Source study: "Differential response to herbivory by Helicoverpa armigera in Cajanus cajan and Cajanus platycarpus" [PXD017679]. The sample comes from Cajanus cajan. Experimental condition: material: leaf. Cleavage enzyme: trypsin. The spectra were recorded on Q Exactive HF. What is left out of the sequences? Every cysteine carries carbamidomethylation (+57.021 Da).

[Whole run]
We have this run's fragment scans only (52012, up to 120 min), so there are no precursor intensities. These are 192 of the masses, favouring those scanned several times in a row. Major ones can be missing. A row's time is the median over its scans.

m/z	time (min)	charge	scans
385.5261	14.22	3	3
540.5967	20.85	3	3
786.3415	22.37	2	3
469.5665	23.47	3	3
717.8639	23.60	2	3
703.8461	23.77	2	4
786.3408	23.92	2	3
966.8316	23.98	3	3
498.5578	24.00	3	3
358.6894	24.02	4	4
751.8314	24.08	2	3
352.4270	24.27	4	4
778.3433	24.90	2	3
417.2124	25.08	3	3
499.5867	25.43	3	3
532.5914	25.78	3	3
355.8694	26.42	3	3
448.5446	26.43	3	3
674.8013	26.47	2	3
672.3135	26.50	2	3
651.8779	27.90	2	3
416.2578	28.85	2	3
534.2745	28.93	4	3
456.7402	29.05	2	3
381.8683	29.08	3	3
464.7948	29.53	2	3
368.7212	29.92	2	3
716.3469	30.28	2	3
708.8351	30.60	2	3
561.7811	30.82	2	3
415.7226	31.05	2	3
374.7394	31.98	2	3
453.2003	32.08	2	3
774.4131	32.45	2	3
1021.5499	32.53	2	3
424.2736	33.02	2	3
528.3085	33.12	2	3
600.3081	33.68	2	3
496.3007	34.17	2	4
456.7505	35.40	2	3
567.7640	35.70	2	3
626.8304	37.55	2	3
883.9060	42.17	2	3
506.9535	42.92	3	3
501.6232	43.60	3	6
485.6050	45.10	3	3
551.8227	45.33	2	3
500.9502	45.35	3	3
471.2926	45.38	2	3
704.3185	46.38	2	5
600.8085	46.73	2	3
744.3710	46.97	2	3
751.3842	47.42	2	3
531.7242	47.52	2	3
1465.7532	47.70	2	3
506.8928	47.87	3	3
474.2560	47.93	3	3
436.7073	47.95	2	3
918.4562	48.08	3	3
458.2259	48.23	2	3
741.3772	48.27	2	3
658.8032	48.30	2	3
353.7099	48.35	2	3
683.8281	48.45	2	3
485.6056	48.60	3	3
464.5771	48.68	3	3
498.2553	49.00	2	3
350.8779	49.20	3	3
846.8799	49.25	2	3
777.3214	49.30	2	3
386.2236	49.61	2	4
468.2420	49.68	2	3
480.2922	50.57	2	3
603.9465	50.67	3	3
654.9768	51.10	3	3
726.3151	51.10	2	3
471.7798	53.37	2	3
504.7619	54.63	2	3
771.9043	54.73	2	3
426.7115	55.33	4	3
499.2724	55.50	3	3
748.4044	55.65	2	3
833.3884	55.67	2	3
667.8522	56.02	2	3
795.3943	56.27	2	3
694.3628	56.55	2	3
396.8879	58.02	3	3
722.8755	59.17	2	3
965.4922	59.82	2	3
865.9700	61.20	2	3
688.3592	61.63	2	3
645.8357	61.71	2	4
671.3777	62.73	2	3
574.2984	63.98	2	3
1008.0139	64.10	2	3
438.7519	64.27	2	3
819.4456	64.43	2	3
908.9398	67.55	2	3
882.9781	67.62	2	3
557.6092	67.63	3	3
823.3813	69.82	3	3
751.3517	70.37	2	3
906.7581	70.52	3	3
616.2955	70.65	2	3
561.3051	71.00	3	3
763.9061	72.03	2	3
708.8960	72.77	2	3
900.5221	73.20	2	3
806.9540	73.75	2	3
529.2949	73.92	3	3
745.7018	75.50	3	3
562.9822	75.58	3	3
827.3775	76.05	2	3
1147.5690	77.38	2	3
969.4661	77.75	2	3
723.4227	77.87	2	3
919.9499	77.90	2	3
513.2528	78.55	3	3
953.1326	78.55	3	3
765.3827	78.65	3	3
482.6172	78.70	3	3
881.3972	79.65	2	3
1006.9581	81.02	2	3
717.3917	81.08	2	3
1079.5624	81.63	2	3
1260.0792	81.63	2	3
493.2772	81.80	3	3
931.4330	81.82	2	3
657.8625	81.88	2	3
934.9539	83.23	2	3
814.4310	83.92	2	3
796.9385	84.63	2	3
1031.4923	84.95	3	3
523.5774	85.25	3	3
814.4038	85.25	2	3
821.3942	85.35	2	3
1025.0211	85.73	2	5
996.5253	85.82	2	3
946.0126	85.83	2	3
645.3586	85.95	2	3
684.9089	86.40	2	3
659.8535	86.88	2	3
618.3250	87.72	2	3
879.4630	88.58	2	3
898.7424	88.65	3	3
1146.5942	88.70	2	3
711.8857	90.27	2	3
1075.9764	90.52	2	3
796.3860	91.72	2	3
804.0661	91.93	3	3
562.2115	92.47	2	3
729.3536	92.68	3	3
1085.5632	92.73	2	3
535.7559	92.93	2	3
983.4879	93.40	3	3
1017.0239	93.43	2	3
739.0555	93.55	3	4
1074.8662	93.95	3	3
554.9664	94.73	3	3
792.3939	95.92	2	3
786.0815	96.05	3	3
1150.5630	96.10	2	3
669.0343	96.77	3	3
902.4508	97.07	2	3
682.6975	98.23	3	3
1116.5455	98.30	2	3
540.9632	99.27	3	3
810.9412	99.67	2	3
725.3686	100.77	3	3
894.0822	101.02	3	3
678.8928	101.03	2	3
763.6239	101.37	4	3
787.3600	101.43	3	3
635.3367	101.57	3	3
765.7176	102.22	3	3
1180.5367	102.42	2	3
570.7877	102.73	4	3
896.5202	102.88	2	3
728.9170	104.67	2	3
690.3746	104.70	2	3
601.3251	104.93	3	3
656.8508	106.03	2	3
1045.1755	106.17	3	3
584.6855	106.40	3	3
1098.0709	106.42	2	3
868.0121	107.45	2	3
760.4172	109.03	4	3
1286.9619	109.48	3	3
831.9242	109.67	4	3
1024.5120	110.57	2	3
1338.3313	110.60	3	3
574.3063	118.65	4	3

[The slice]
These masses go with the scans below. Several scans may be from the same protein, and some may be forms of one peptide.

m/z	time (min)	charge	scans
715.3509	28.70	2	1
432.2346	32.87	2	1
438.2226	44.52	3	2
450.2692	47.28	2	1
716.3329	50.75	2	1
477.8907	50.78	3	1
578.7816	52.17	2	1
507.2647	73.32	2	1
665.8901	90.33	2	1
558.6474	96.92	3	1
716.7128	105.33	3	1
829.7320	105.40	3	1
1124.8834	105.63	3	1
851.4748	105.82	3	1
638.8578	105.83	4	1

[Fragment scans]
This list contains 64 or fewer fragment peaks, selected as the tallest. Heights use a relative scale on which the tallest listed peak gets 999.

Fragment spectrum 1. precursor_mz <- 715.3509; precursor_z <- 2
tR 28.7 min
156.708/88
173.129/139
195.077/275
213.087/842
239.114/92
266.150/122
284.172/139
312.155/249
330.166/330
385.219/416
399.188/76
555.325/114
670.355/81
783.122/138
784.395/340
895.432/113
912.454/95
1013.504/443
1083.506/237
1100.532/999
Match: [Acetyl]-STVSTQNDAVTHK (firm)
Source protein: Aminotransferase ybdL (KK1_001388, A0A151SKA8)
Fragment annotation: 284.172 [y2 +HK], 385.219 [y3 +T], 555.325 [y5 +AV], 670.355 [y6 +D], 784.395 [y7 +N], 912.454 [y8 +Q], 1013.504 [y9 +T], 1100.532 [y10 +S], 330.166 [b3 +[Acetyl]-STV], 895.432 [y8-NH3], 1083.506 [y10-NH3], 213.087 [b2-H2O], 312.155 [b3-H2O], 399.188 [b4-H2O], 239.114 [int(TH)]

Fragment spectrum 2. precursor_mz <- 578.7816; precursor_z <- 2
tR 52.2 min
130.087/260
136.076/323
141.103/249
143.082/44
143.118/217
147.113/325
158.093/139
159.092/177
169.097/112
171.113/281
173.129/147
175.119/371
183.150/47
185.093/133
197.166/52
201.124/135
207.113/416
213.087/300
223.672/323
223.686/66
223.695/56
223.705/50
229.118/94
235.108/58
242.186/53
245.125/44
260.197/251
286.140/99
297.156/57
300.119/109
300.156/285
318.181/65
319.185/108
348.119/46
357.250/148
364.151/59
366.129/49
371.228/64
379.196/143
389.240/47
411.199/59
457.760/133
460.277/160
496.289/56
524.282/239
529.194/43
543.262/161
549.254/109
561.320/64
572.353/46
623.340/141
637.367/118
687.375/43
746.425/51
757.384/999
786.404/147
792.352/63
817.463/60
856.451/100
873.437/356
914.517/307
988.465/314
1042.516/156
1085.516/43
Match: APDSYYAELK (firm)
Source protein: Aminotransferase ybdL (KK1_001388, A0A151SKA8)
Fragment annotation: 147.113 [y1 +K], 260.197 [y2 +L], 389.240 [y3 +E], 460.277 [y4 +A], 623.340 [y5 +Y], 786.404 [y6 +Y], 873.437 [y7 +S], 988.465 [y8 +D], 1085.516 [y9 +P], 543.262 [y9^2], 169.097 [b2 +AP], 130.087 [y1-NH3], 242.186 [y2-H2O], 371.228 [y3-H2O], 141.103 [a2], 300.119 [int(PDS)], 348.119 [int(DSY-H2O)], 364.151 [int(YAE)], 366.129 [int(DSY)], 529.194 [int(DSYY)], 136.076 [immonium Y]

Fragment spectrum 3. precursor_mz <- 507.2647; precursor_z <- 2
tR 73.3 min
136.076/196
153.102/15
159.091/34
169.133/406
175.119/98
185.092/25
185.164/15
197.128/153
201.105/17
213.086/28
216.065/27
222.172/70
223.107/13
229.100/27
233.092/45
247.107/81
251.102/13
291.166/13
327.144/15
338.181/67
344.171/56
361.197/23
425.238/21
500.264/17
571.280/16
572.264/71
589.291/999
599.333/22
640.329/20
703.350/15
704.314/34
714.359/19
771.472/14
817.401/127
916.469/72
Match: WIDVPPMR (good)
Source protein: aminocyclopropanecarboxylate oxidase (KK1_035545, A0A151RKG5)
Fragment annotation: 175.119 [y1 +R], 500.264 [y4 +PPM], 599.333 [y5 +V], 714.359 [y6 +D], 159.091 [immonium W]

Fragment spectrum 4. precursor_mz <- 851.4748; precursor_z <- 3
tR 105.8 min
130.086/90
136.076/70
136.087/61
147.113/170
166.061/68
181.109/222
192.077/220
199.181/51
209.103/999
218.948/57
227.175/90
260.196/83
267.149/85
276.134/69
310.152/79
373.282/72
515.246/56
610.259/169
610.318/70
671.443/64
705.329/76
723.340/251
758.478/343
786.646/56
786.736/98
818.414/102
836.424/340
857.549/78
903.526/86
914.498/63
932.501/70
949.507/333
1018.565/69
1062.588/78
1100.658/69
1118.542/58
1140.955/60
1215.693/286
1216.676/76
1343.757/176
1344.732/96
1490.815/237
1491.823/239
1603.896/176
Match: AHTDAGGIILLFQDDKVSGLQLLK (firm)
Source protein: aminocyclopropanecarboxylate oxidase (KK1_035545, A0A151RKG5)
Fragment annotation: 147.113 [y1 +K], 260.196 [y2 +L], 373.282 [y3 +L], 671.443 [y6 +GLQ], 758.478 [y7 +S], 857.549 [y8 +V], 1100.658 [y10 +DK], 1215.693 [y11 +D], 1343.757 [y12 +Q], 1490.815 [y13 +F], 1603.896 [y14 +L], 209.103 [b2 +AH], 310.152 [b3 +T], 610.259 [b7], 723.340 [b8 +I], 836.424 [b9 +I], 949.507 [b10 +L], 1062.588 [b11 +L], 130.086 [y1-NH3], 705.329 [b8-H2O], 818.414 [b9-H2O], 181.109 [a2], 199.181 [int(II-CO)], 227.175 [int(II)], 276.134 [int(FQ)], 1491.823 [y13 13C]

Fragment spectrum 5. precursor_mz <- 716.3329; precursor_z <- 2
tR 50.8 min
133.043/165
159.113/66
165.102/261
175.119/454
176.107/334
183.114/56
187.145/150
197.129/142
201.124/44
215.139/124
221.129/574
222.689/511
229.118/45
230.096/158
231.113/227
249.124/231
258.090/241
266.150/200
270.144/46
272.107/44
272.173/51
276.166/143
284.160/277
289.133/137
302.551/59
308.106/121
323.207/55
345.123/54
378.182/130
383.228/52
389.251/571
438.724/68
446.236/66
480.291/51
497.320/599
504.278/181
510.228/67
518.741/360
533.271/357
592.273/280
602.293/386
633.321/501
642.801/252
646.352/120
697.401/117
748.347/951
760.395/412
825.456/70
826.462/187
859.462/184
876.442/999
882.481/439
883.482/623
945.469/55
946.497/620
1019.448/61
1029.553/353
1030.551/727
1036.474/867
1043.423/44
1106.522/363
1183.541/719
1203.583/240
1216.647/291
Match: FTFCKDEDTIR (firm)
Source protein: Aminotransferase ybdL (KK1_001388, A0A151SKA8)
Fragment annotation: 175.119 [y1 +R], 389.251 [y3 +TI], 504.278 [y4 +D], 633.321 [y5 +E], 748.347 [y6 +D], 876.442 [y7 +K], 438.724 [y7^2], 1036.474 [y8 +C], 518.741 [y8^2], 1183.541 [y9 +F], 592.273 [y9^2], 642.801 [y10^2 +T], 249.124 [b2 +FT], 1043.423 [b8], 1019.448 [y8-NH3], 510.228 [y8-NH3^2], 231.113 [b2-H2O], 378.182 [b3-H2O], 221.129 [a2], 187.145 [int(TI-CO)], 197.129 [int(TI-H2O)], 215.139 [int(TI)], 289.133 [int(CK)], 308.106 [int(FC)], 133.043 [immonium C(cam)]

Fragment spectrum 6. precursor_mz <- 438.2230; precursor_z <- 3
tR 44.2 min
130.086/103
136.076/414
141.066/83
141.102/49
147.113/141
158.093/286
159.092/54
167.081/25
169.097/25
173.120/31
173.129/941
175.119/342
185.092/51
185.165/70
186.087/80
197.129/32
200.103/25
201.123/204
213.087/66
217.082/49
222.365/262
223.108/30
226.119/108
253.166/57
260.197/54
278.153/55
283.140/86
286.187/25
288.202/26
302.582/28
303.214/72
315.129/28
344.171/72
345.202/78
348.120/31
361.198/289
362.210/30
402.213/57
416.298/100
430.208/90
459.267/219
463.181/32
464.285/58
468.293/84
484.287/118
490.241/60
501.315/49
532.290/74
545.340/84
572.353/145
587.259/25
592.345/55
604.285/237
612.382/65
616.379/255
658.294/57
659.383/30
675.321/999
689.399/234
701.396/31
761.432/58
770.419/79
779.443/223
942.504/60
Against scan 2, the neutral mass is about 156.10 Da heavier. The peaks in common include scan 2's b2. Moved by the same mass: that scan's y1 to 303.214 (y2 here), y2 to 416.298 (y3 here), y3 to 545.340 (y4 here), y4 to 616.379 (y5 here), y5 to 779.443 (y6 here).
Match: APDSYYAELKR (firm)
Source protein: Aminotransferase ybdL (KK1_001388, A0A151SKA8)
Fragment annotation: 175.119 [y1 +R], 303.214 [y2 +K], 416.298 [y3 +L], 545.340 [y4 +E], 616.379 [y5 +A], 779.443 [y6 +Y], 942.504 [y7 +Y], 169.097 [b2 +AP], 158.093 [y1-NH3], 286.187 [y2-NH3], 761.432 [y6-H2O], 141.102 [a2], 463.181 [int(PDSY)], 136.076 [immonium Y]

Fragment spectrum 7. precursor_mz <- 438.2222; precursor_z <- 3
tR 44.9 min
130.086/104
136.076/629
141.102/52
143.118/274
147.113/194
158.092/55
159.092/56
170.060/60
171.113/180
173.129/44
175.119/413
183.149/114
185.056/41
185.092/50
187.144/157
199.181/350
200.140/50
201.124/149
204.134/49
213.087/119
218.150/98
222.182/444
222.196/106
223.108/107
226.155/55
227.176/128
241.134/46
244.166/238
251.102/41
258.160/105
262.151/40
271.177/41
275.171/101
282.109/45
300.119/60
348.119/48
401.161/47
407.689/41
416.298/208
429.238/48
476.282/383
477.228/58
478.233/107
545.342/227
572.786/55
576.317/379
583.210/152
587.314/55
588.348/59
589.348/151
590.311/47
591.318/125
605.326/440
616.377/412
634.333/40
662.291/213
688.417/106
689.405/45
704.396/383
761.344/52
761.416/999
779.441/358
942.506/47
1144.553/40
The same precursor as scan 6. Shared peaks include scan 6's y1, y3, y4, y5, y6 and y7.
Match: APDSYYAELKR (firm)
Source protein: Aminotransferase ybdL (KK1_001388, A0A151SKA8)
Fragment annotation: 175.119 [y1 +R], 416.298 [y3 +LK], 545.342 [y4 +E], 616.377 [y5 +A], 779.441 [y6 +Y], 942.506 [y7 +Y], 572.786 [y9^2 +DS], 158.092 [y1-NH3], 200.140 [y3-NH3^2], 141.102 [a2], 282.109 [int(PDS-H2O)], 300.119 [int(PDS)], 136.076 [immonium Y]

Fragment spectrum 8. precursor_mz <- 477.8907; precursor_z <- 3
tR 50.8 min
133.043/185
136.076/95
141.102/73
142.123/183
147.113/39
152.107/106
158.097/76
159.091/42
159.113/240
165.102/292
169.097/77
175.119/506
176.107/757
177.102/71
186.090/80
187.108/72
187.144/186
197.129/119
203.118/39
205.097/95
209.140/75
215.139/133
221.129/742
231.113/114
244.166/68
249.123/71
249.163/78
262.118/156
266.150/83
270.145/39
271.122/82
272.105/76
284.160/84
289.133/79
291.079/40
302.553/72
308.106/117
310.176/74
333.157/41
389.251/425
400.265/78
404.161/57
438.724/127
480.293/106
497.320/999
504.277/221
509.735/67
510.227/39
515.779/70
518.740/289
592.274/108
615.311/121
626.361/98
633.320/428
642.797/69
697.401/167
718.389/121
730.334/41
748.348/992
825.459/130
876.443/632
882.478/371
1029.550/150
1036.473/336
The same neutral mass as scan 5, in a different charge state and at about the same time. Recurring here: that scan's y5, y6, y7, y7^2, y8, y8^2, y9^2 and y10^2.
Match: FTFCKDEDTIR (firm)
Source protein: Aminotransferase ybdL (KK1_001388, A0A151SKA8)
Fragment annotation: 175.119 [y1 +R], 389.251 [y3 +TI], 504.277 [y4 +D], 633.320 [y5 +E], 748.348 [y6 +D], 876.443 [y7 +K], 438.724 [y7^2], 1036.473 [y8 +C], 518.740 [y8^2], 592.274 [y9^2 +F], 642.797 [y10^2 +T], 249.123 [b2 +FT], 615.311 [y5-H2O], 730.334 [y6-H2O], 509.735 [y8-H2O^2], 510.227 [y8-NH3^2], 231.113 [b2-H2O], 221.129 [a2], 187.144 [int(TI-CO)], 197.129 [int(TI-H2O)], 215.139 [int(TI)], 289.133 [int(CK)], 308.106 [int(FC)], 404.161 [int(CKD)], 133.043 [immonium C(cam)]

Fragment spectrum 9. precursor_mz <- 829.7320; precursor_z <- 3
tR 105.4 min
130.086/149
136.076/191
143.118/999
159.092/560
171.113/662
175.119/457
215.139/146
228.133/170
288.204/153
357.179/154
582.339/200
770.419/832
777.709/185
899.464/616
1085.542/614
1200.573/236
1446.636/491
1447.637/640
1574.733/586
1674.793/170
Match: GLEGVQTEVKDMDWESTFFLR (firm)
Source protein: aminocyclopropanecarboxylate oxidase (KK1_035545, A0A151RKG5)
Fragment annotation: 175.119 [y1 +R], 288.204 [y2 +L], 582.339 [y4 +FF], 770.419 [y6 +ST], 899.464 [y7 +E], 1085.542 [y8 +W], 1200.573 [y9 +D], 1446.636 [y11 +DM], 1574.733 [y12 +K], 171.113 [b2 +GL], 357.179 [b4 +EG], 143.118 [a2], 228.133 [int(VQ)], 159.092 [immonium W], 1447.637 [y11 13C]

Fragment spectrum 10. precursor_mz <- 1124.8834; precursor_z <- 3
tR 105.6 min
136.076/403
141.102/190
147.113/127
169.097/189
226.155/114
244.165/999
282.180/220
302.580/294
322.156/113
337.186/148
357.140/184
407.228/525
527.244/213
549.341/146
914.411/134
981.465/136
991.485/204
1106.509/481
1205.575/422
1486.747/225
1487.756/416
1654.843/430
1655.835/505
Match: MSIASFYNPGSDAVIYPAPALVDQNNEVYPK at M+2 (good)
Source protein: aminocyclopropanecarboxylate oxidase (KK1_035545, A0A151RKG5)
Fragment annotation: 147.113 [y1 +K], 244.165 [y2 +P], 407.228 [y3 +Y], 991.485 [y8], 1106.509 [y9 +D], 1205.575 [y10 +V], 1486.747 [y13 +PAL], 1654.843 [y15 +PA], 914.411 [b8], 226.155 [y2-H2O], 141.102 [int(PA-CO)], 169.097 [int(PA)], 282.180 [int(PAL)], 337.186 [int(PAPA)], 357.140 [int(PGSD)], 527.244 [int(PGSDAV)], 549.341 [int(PAPALV)], 136.076 [immonium Y], 1487.756 [y13 13C], 1655.835 [y15 13C]

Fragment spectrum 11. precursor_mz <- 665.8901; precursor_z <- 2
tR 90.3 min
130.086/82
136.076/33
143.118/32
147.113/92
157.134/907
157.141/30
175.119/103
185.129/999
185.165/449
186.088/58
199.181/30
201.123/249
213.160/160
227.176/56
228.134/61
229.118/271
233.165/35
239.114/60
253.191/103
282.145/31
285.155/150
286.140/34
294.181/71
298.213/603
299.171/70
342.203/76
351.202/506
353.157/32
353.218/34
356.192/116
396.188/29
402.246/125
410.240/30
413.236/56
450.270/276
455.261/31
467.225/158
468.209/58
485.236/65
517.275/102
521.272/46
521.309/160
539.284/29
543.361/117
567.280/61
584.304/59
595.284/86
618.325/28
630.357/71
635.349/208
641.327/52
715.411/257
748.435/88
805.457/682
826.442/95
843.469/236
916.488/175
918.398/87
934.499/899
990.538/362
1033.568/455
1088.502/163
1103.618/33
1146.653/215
Match: AILVEGLNAVGFK (firm)
Source protein: Aminotransferase ybdL (KK1_001388, A0A151SKA8)
Fragment annotation: 147.113 [y1 +K], 294.181 [y2 +F], 351.202 [y3 +G], 450.270 [y4 +V], 521.309 [y5 +A], 635.349 [y6 +N], 748.435 [y7 +L], 805.457 [y8 +G], 934.499 [y9 +E], 1033.568 [y10 +V], 1146.653 [y11 +L], 185.129 [b2 +AI], 298.213 [b3 +L], 130.086 [y1-NH3], 618.325 [y6-NH3], 916.488 [y9-H2O], 157.134 [a2], 185.165 [int(LV-CO)], 186.088 [int(NA)], 199.181 [int(IL-CO)], 201.123 [int(VE-CO)], 213.160 [int(LV)], 227.176 [int(IL)], 228.134 [int(LN)], 229.118 [int(VE)], 285.155 [int(GLN)], 286.140 [int(VEG)], 299.171 [int(LNA)], 342.203 [int(LVE)], 356.192 [int(GLNA)]

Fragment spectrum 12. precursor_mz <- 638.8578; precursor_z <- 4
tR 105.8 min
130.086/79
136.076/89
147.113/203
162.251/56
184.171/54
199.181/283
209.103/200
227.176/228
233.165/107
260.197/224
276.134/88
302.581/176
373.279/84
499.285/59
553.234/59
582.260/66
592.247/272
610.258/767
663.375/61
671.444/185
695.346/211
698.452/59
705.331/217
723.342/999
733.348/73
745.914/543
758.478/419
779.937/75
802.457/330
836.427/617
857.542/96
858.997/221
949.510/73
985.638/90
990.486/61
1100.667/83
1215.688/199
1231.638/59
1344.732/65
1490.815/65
Same neutral mass as scan 4, in a different charge state and at about the same time. Recurring here: that scan's y2, y3, y6, y7, y8, y10, y11 and y13.
Match: AHTDAGGIILLFQDDKVSGLQLLK (firm)
Source protein: aminocyclopropanecarboxylate oxidase (KK1_035545, A0A151RKG5)
Fragment annotation: 147.113 [y1 +K], 260.197 [y2 +L], 373.279 [y3 +L], 671.444 [y6 +GLQ], 758.478 [y7 +S], 857.542 [y8 +V], 985.638 [y9 +K], 1100.667 [y10 +D], 1215.688 [y11 +D], 1490.815 [y13 +FQ], 745.914 [y13^2], 802.457 [y14^2 +L], 858.997 [y15^2 +L], 209.103 [b2 +AH], 553.234 [b6], 610.258 [b7 +G], 723.342 [b8 +I], 836.427 [b9 +I], 949.510 [b10 +L], 130.086 [y1-NH3], 663.375 [y12-H2O^2], 592.247 [b7-H2O], 705.331 [b8-H2O], 582.260 [a7], 695.346 [a8], 199.181 [int(II-CO)], 227.176 [int(II)], 276.134 [int(FQ)]

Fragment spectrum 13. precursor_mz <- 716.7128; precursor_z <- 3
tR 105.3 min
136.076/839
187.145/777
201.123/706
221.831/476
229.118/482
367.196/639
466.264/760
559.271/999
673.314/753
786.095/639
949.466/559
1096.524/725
Match: EVGVVAIPTSVFYLNPEEGK (good)
Source protein: Aminotransferase ybdL (KK1_001388, A0A151SKA8)
Fragment annotation: 559.271 [y5], 673.314 [y6 +N], 949.466 [y8 +YL], 1096.524 [y9 +F], 229.118 [b2 +EV], 367.196 [b4-H2O], 466.264 [b5-H2O], 201.123 [a2], 136.076 [immonium Y]

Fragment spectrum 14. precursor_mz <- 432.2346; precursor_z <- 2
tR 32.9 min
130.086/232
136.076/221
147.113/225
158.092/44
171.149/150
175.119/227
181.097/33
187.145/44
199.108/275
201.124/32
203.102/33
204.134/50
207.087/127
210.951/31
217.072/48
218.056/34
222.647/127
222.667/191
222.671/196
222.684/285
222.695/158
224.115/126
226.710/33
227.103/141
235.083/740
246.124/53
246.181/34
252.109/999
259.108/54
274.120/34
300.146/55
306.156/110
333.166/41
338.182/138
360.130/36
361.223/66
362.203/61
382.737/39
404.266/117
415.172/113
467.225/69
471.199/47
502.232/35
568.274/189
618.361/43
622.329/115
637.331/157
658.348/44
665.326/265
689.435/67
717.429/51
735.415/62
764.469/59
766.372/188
Match: VVPTEYR (good)
Source protein: Endoplasmic reticulum-Golgi intermediate compartment protein 3 (KK1_009046, A0A151TS25)
Fragment annotation: 175.119 [y1 +R], 338.182 [y2 +Y], 467.225 [y3 +E], 568.274 [y4 +T], 665.326 [y5 +P], 333.166 [y5^2], 158.092 [y1-NH3], 171.149 [a2], 136.076 [immonium Y]

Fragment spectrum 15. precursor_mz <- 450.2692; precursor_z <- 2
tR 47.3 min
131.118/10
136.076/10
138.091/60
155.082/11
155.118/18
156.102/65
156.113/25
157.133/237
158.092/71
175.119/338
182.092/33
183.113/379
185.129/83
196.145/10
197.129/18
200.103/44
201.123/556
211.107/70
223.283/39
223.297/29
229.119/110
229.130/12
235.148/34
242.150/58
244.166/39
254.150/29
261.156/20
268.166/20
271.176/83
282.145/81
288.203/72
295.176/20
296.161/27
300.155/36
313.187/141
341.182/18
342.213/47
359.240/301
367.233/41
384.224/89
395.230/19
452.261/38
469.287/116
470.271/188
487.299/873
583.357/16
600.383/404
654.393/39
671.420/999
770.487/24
Match: EVAIQAIR (firm)
Source protein: Aminotransferase ybdL (KK1_001388, A0A151SKA8)
Fragment annotation: 175.119 [y1 +R], 288.203 [y2 +I], 359.240 [y3 +A], 487.299 [y4 +Q], 600.383 [y5 +I], 671.420 [y6 +A], 770.487 [y7 +V], 229.119 [b2 +EV], 300.155 [b3 +A], 158.092 [y1-NH3], 271.176 [y2-NH3], 342.213 [y3-NH3], 469.287 [y4-H2O], 470.271 [y4-NH3], 583.357 [y5-NH3], 654.393 [y6-NH3], 211.107 [b2-H2O], 282.145 [b3-H2O], 395.230 [b4-H2O], 201.123 [a2], 157.133 [int(AI-CO)], 185.129 [int(AI)], 200.103 [int(QA)], 242.150 [int(IQ)], 313.187 [int(AIQ)], 384.224 [int(AIQA)]

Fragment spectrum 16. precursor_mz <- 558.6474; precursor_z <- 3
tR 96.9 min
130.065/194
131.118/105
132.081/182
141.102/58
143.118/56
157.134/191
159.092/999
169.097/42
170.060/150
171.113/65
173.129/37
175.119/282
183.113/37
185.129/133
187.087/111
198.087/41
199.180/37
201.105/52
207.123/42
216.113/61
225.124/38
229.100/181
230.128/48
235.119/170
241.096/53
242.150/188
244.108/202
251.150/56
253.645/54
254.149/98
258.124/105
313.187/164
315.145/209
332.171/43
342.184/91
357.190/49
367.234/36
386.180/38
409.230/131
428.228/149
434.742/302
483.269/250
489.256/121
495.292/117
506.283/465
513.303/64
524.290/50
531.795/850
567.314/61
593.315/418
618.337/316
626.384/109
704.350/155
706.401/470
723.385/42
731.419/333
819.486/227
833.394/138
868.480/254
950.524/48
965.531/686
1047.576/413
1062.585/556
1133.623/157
Match: IGWAIAPPHLTWGVR (firm)
Source protein: Aminotransferase ybdL (KK1_001388, A0A151SKA8)
Fragment annotation: 175.119 [y1 +R], 618.337 [y5], 731.419 [y6 +L], 868.480 [y7 +H], 434.742 [y7^2], 965.531 [y8 +P], 483.269 [y8^2], 1062.585 [y9 +P], 531.795 [y9^2], 1133.623 [y10 +A], 567.314 [y10^2], 171.113 [b2 +IG], 357.190 [b3 +W], 428.228 [b4 +A], 143.118 [a2], 141.102 [int(AP-CO)], 157.134 [int(AI-CO)], 169.097 [int(AP)], 185.129 [int(AI)], 207.123 [int(PH-CO)], 216.113 [int(GW-CO)], 230.128 [int(WA-CO)], 235.119 [int(PH)], 244.108 [int(GW)], 251.150 [int(HL)], 258.124 [int(WA)], 315.145 [int(GWA)], 332.171 [int(PPH)], 159.092 [immonium W]
Probable second peptide in the scan: IQAISLPMILSPPHR, 3+, precursor 558.32. Ions: 242.150 [b2], 313.187 [b3], 409.230 [y3], 506.283 [y4], 513.303 [b5], 593.315 [y5], 626.384 [b6], 706.401 [y6], 819.486 [y7], 950.524 [y8], 1047.576 [y9]

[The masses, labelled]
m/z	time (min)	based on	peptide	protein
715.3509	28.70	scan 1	[Acetyl]-STVSTQNDAVTHK	Aminotransferase ybdL (A0A151SKA8)
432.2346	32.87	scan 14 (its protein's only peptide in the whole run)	VVPTEYR	Endoplasmic reticulum-Golgi intermediate compartment protein 3 (A0A151TS25) (rests on one peptide)
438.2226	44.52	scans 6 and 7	APDSYYAELKR	Aminotransferase ybdL (A0A151SKA8)
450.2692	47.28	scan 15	EVAIQAIR	Aminotransferase ybdL (A0A151SKA8)
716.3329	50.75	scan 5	FTFCKDEDTIR	Aminotransferase ybdL (A0A151SKA8)
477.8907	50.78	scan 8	FTFCKDEDTIR	Aminotransferase ybdL (A0A151SKA8)
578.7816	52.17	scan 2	APDSYYAELK	Aminotransferase ybdL (A0A151SKA8)
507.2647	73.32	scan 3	WIDVPPMR	aminocyclopropanecarboxylate oxidase (A0A151RKG5)
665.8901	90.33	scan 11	AILVEGLNAVGFK	Aminotransferase ybdL (A0A151SKA8)
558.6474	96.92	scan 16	IGWAIAPPHLTWGVR	Aminotransferase ybdL (A0A151SKA8)
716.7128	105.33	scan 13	EVGVVAIPTSVFYLNPEEGK	Aminotransferase ybdL (A0A151SKA8)
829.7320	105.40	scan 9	GLEGVQTEVKDMDWESTFFLR	aminocyclopropanecarboxylate oxidase (A0A151RKG5)
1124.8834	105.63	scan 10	MSIASFYNPGSDAVIYPAPALVDQNNEVYPK at M+2	aminocyclopropanecarboxylate oxidase (A0A151RKG5)
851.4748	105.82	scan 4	AHTDAGGIILLFQDDKVSGLQLLK	aminocyclopropanecarboxylate oxidase (A0A151RKG5)
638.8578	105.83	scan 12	AHTDAGGIILLFQDDKVSGLQLLK	aminocyclopropanecarboxylate oxidase (A0A151RKG5)

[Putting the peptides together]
- Scans 1, 2, 5, 6, 7, 8, 11, 13, 15 and 16: 8 peptides of Aminotransferase ybdL (KK1_001388, A0A151SKA8). These scans cover residues 2-14, 63-70, 257-271, 295-305, 312-324, 356-375 and 380-390 of its 402 residues.
- Scans 3, 4, 9, 10 and 12: 4 peptides of aminocyclopropanecarboxylate oxidase (KK1_035545, A0A151RKG5). These scans cover residues 73-93, 176-199, 203-210 and 245-275 of its 310 residues.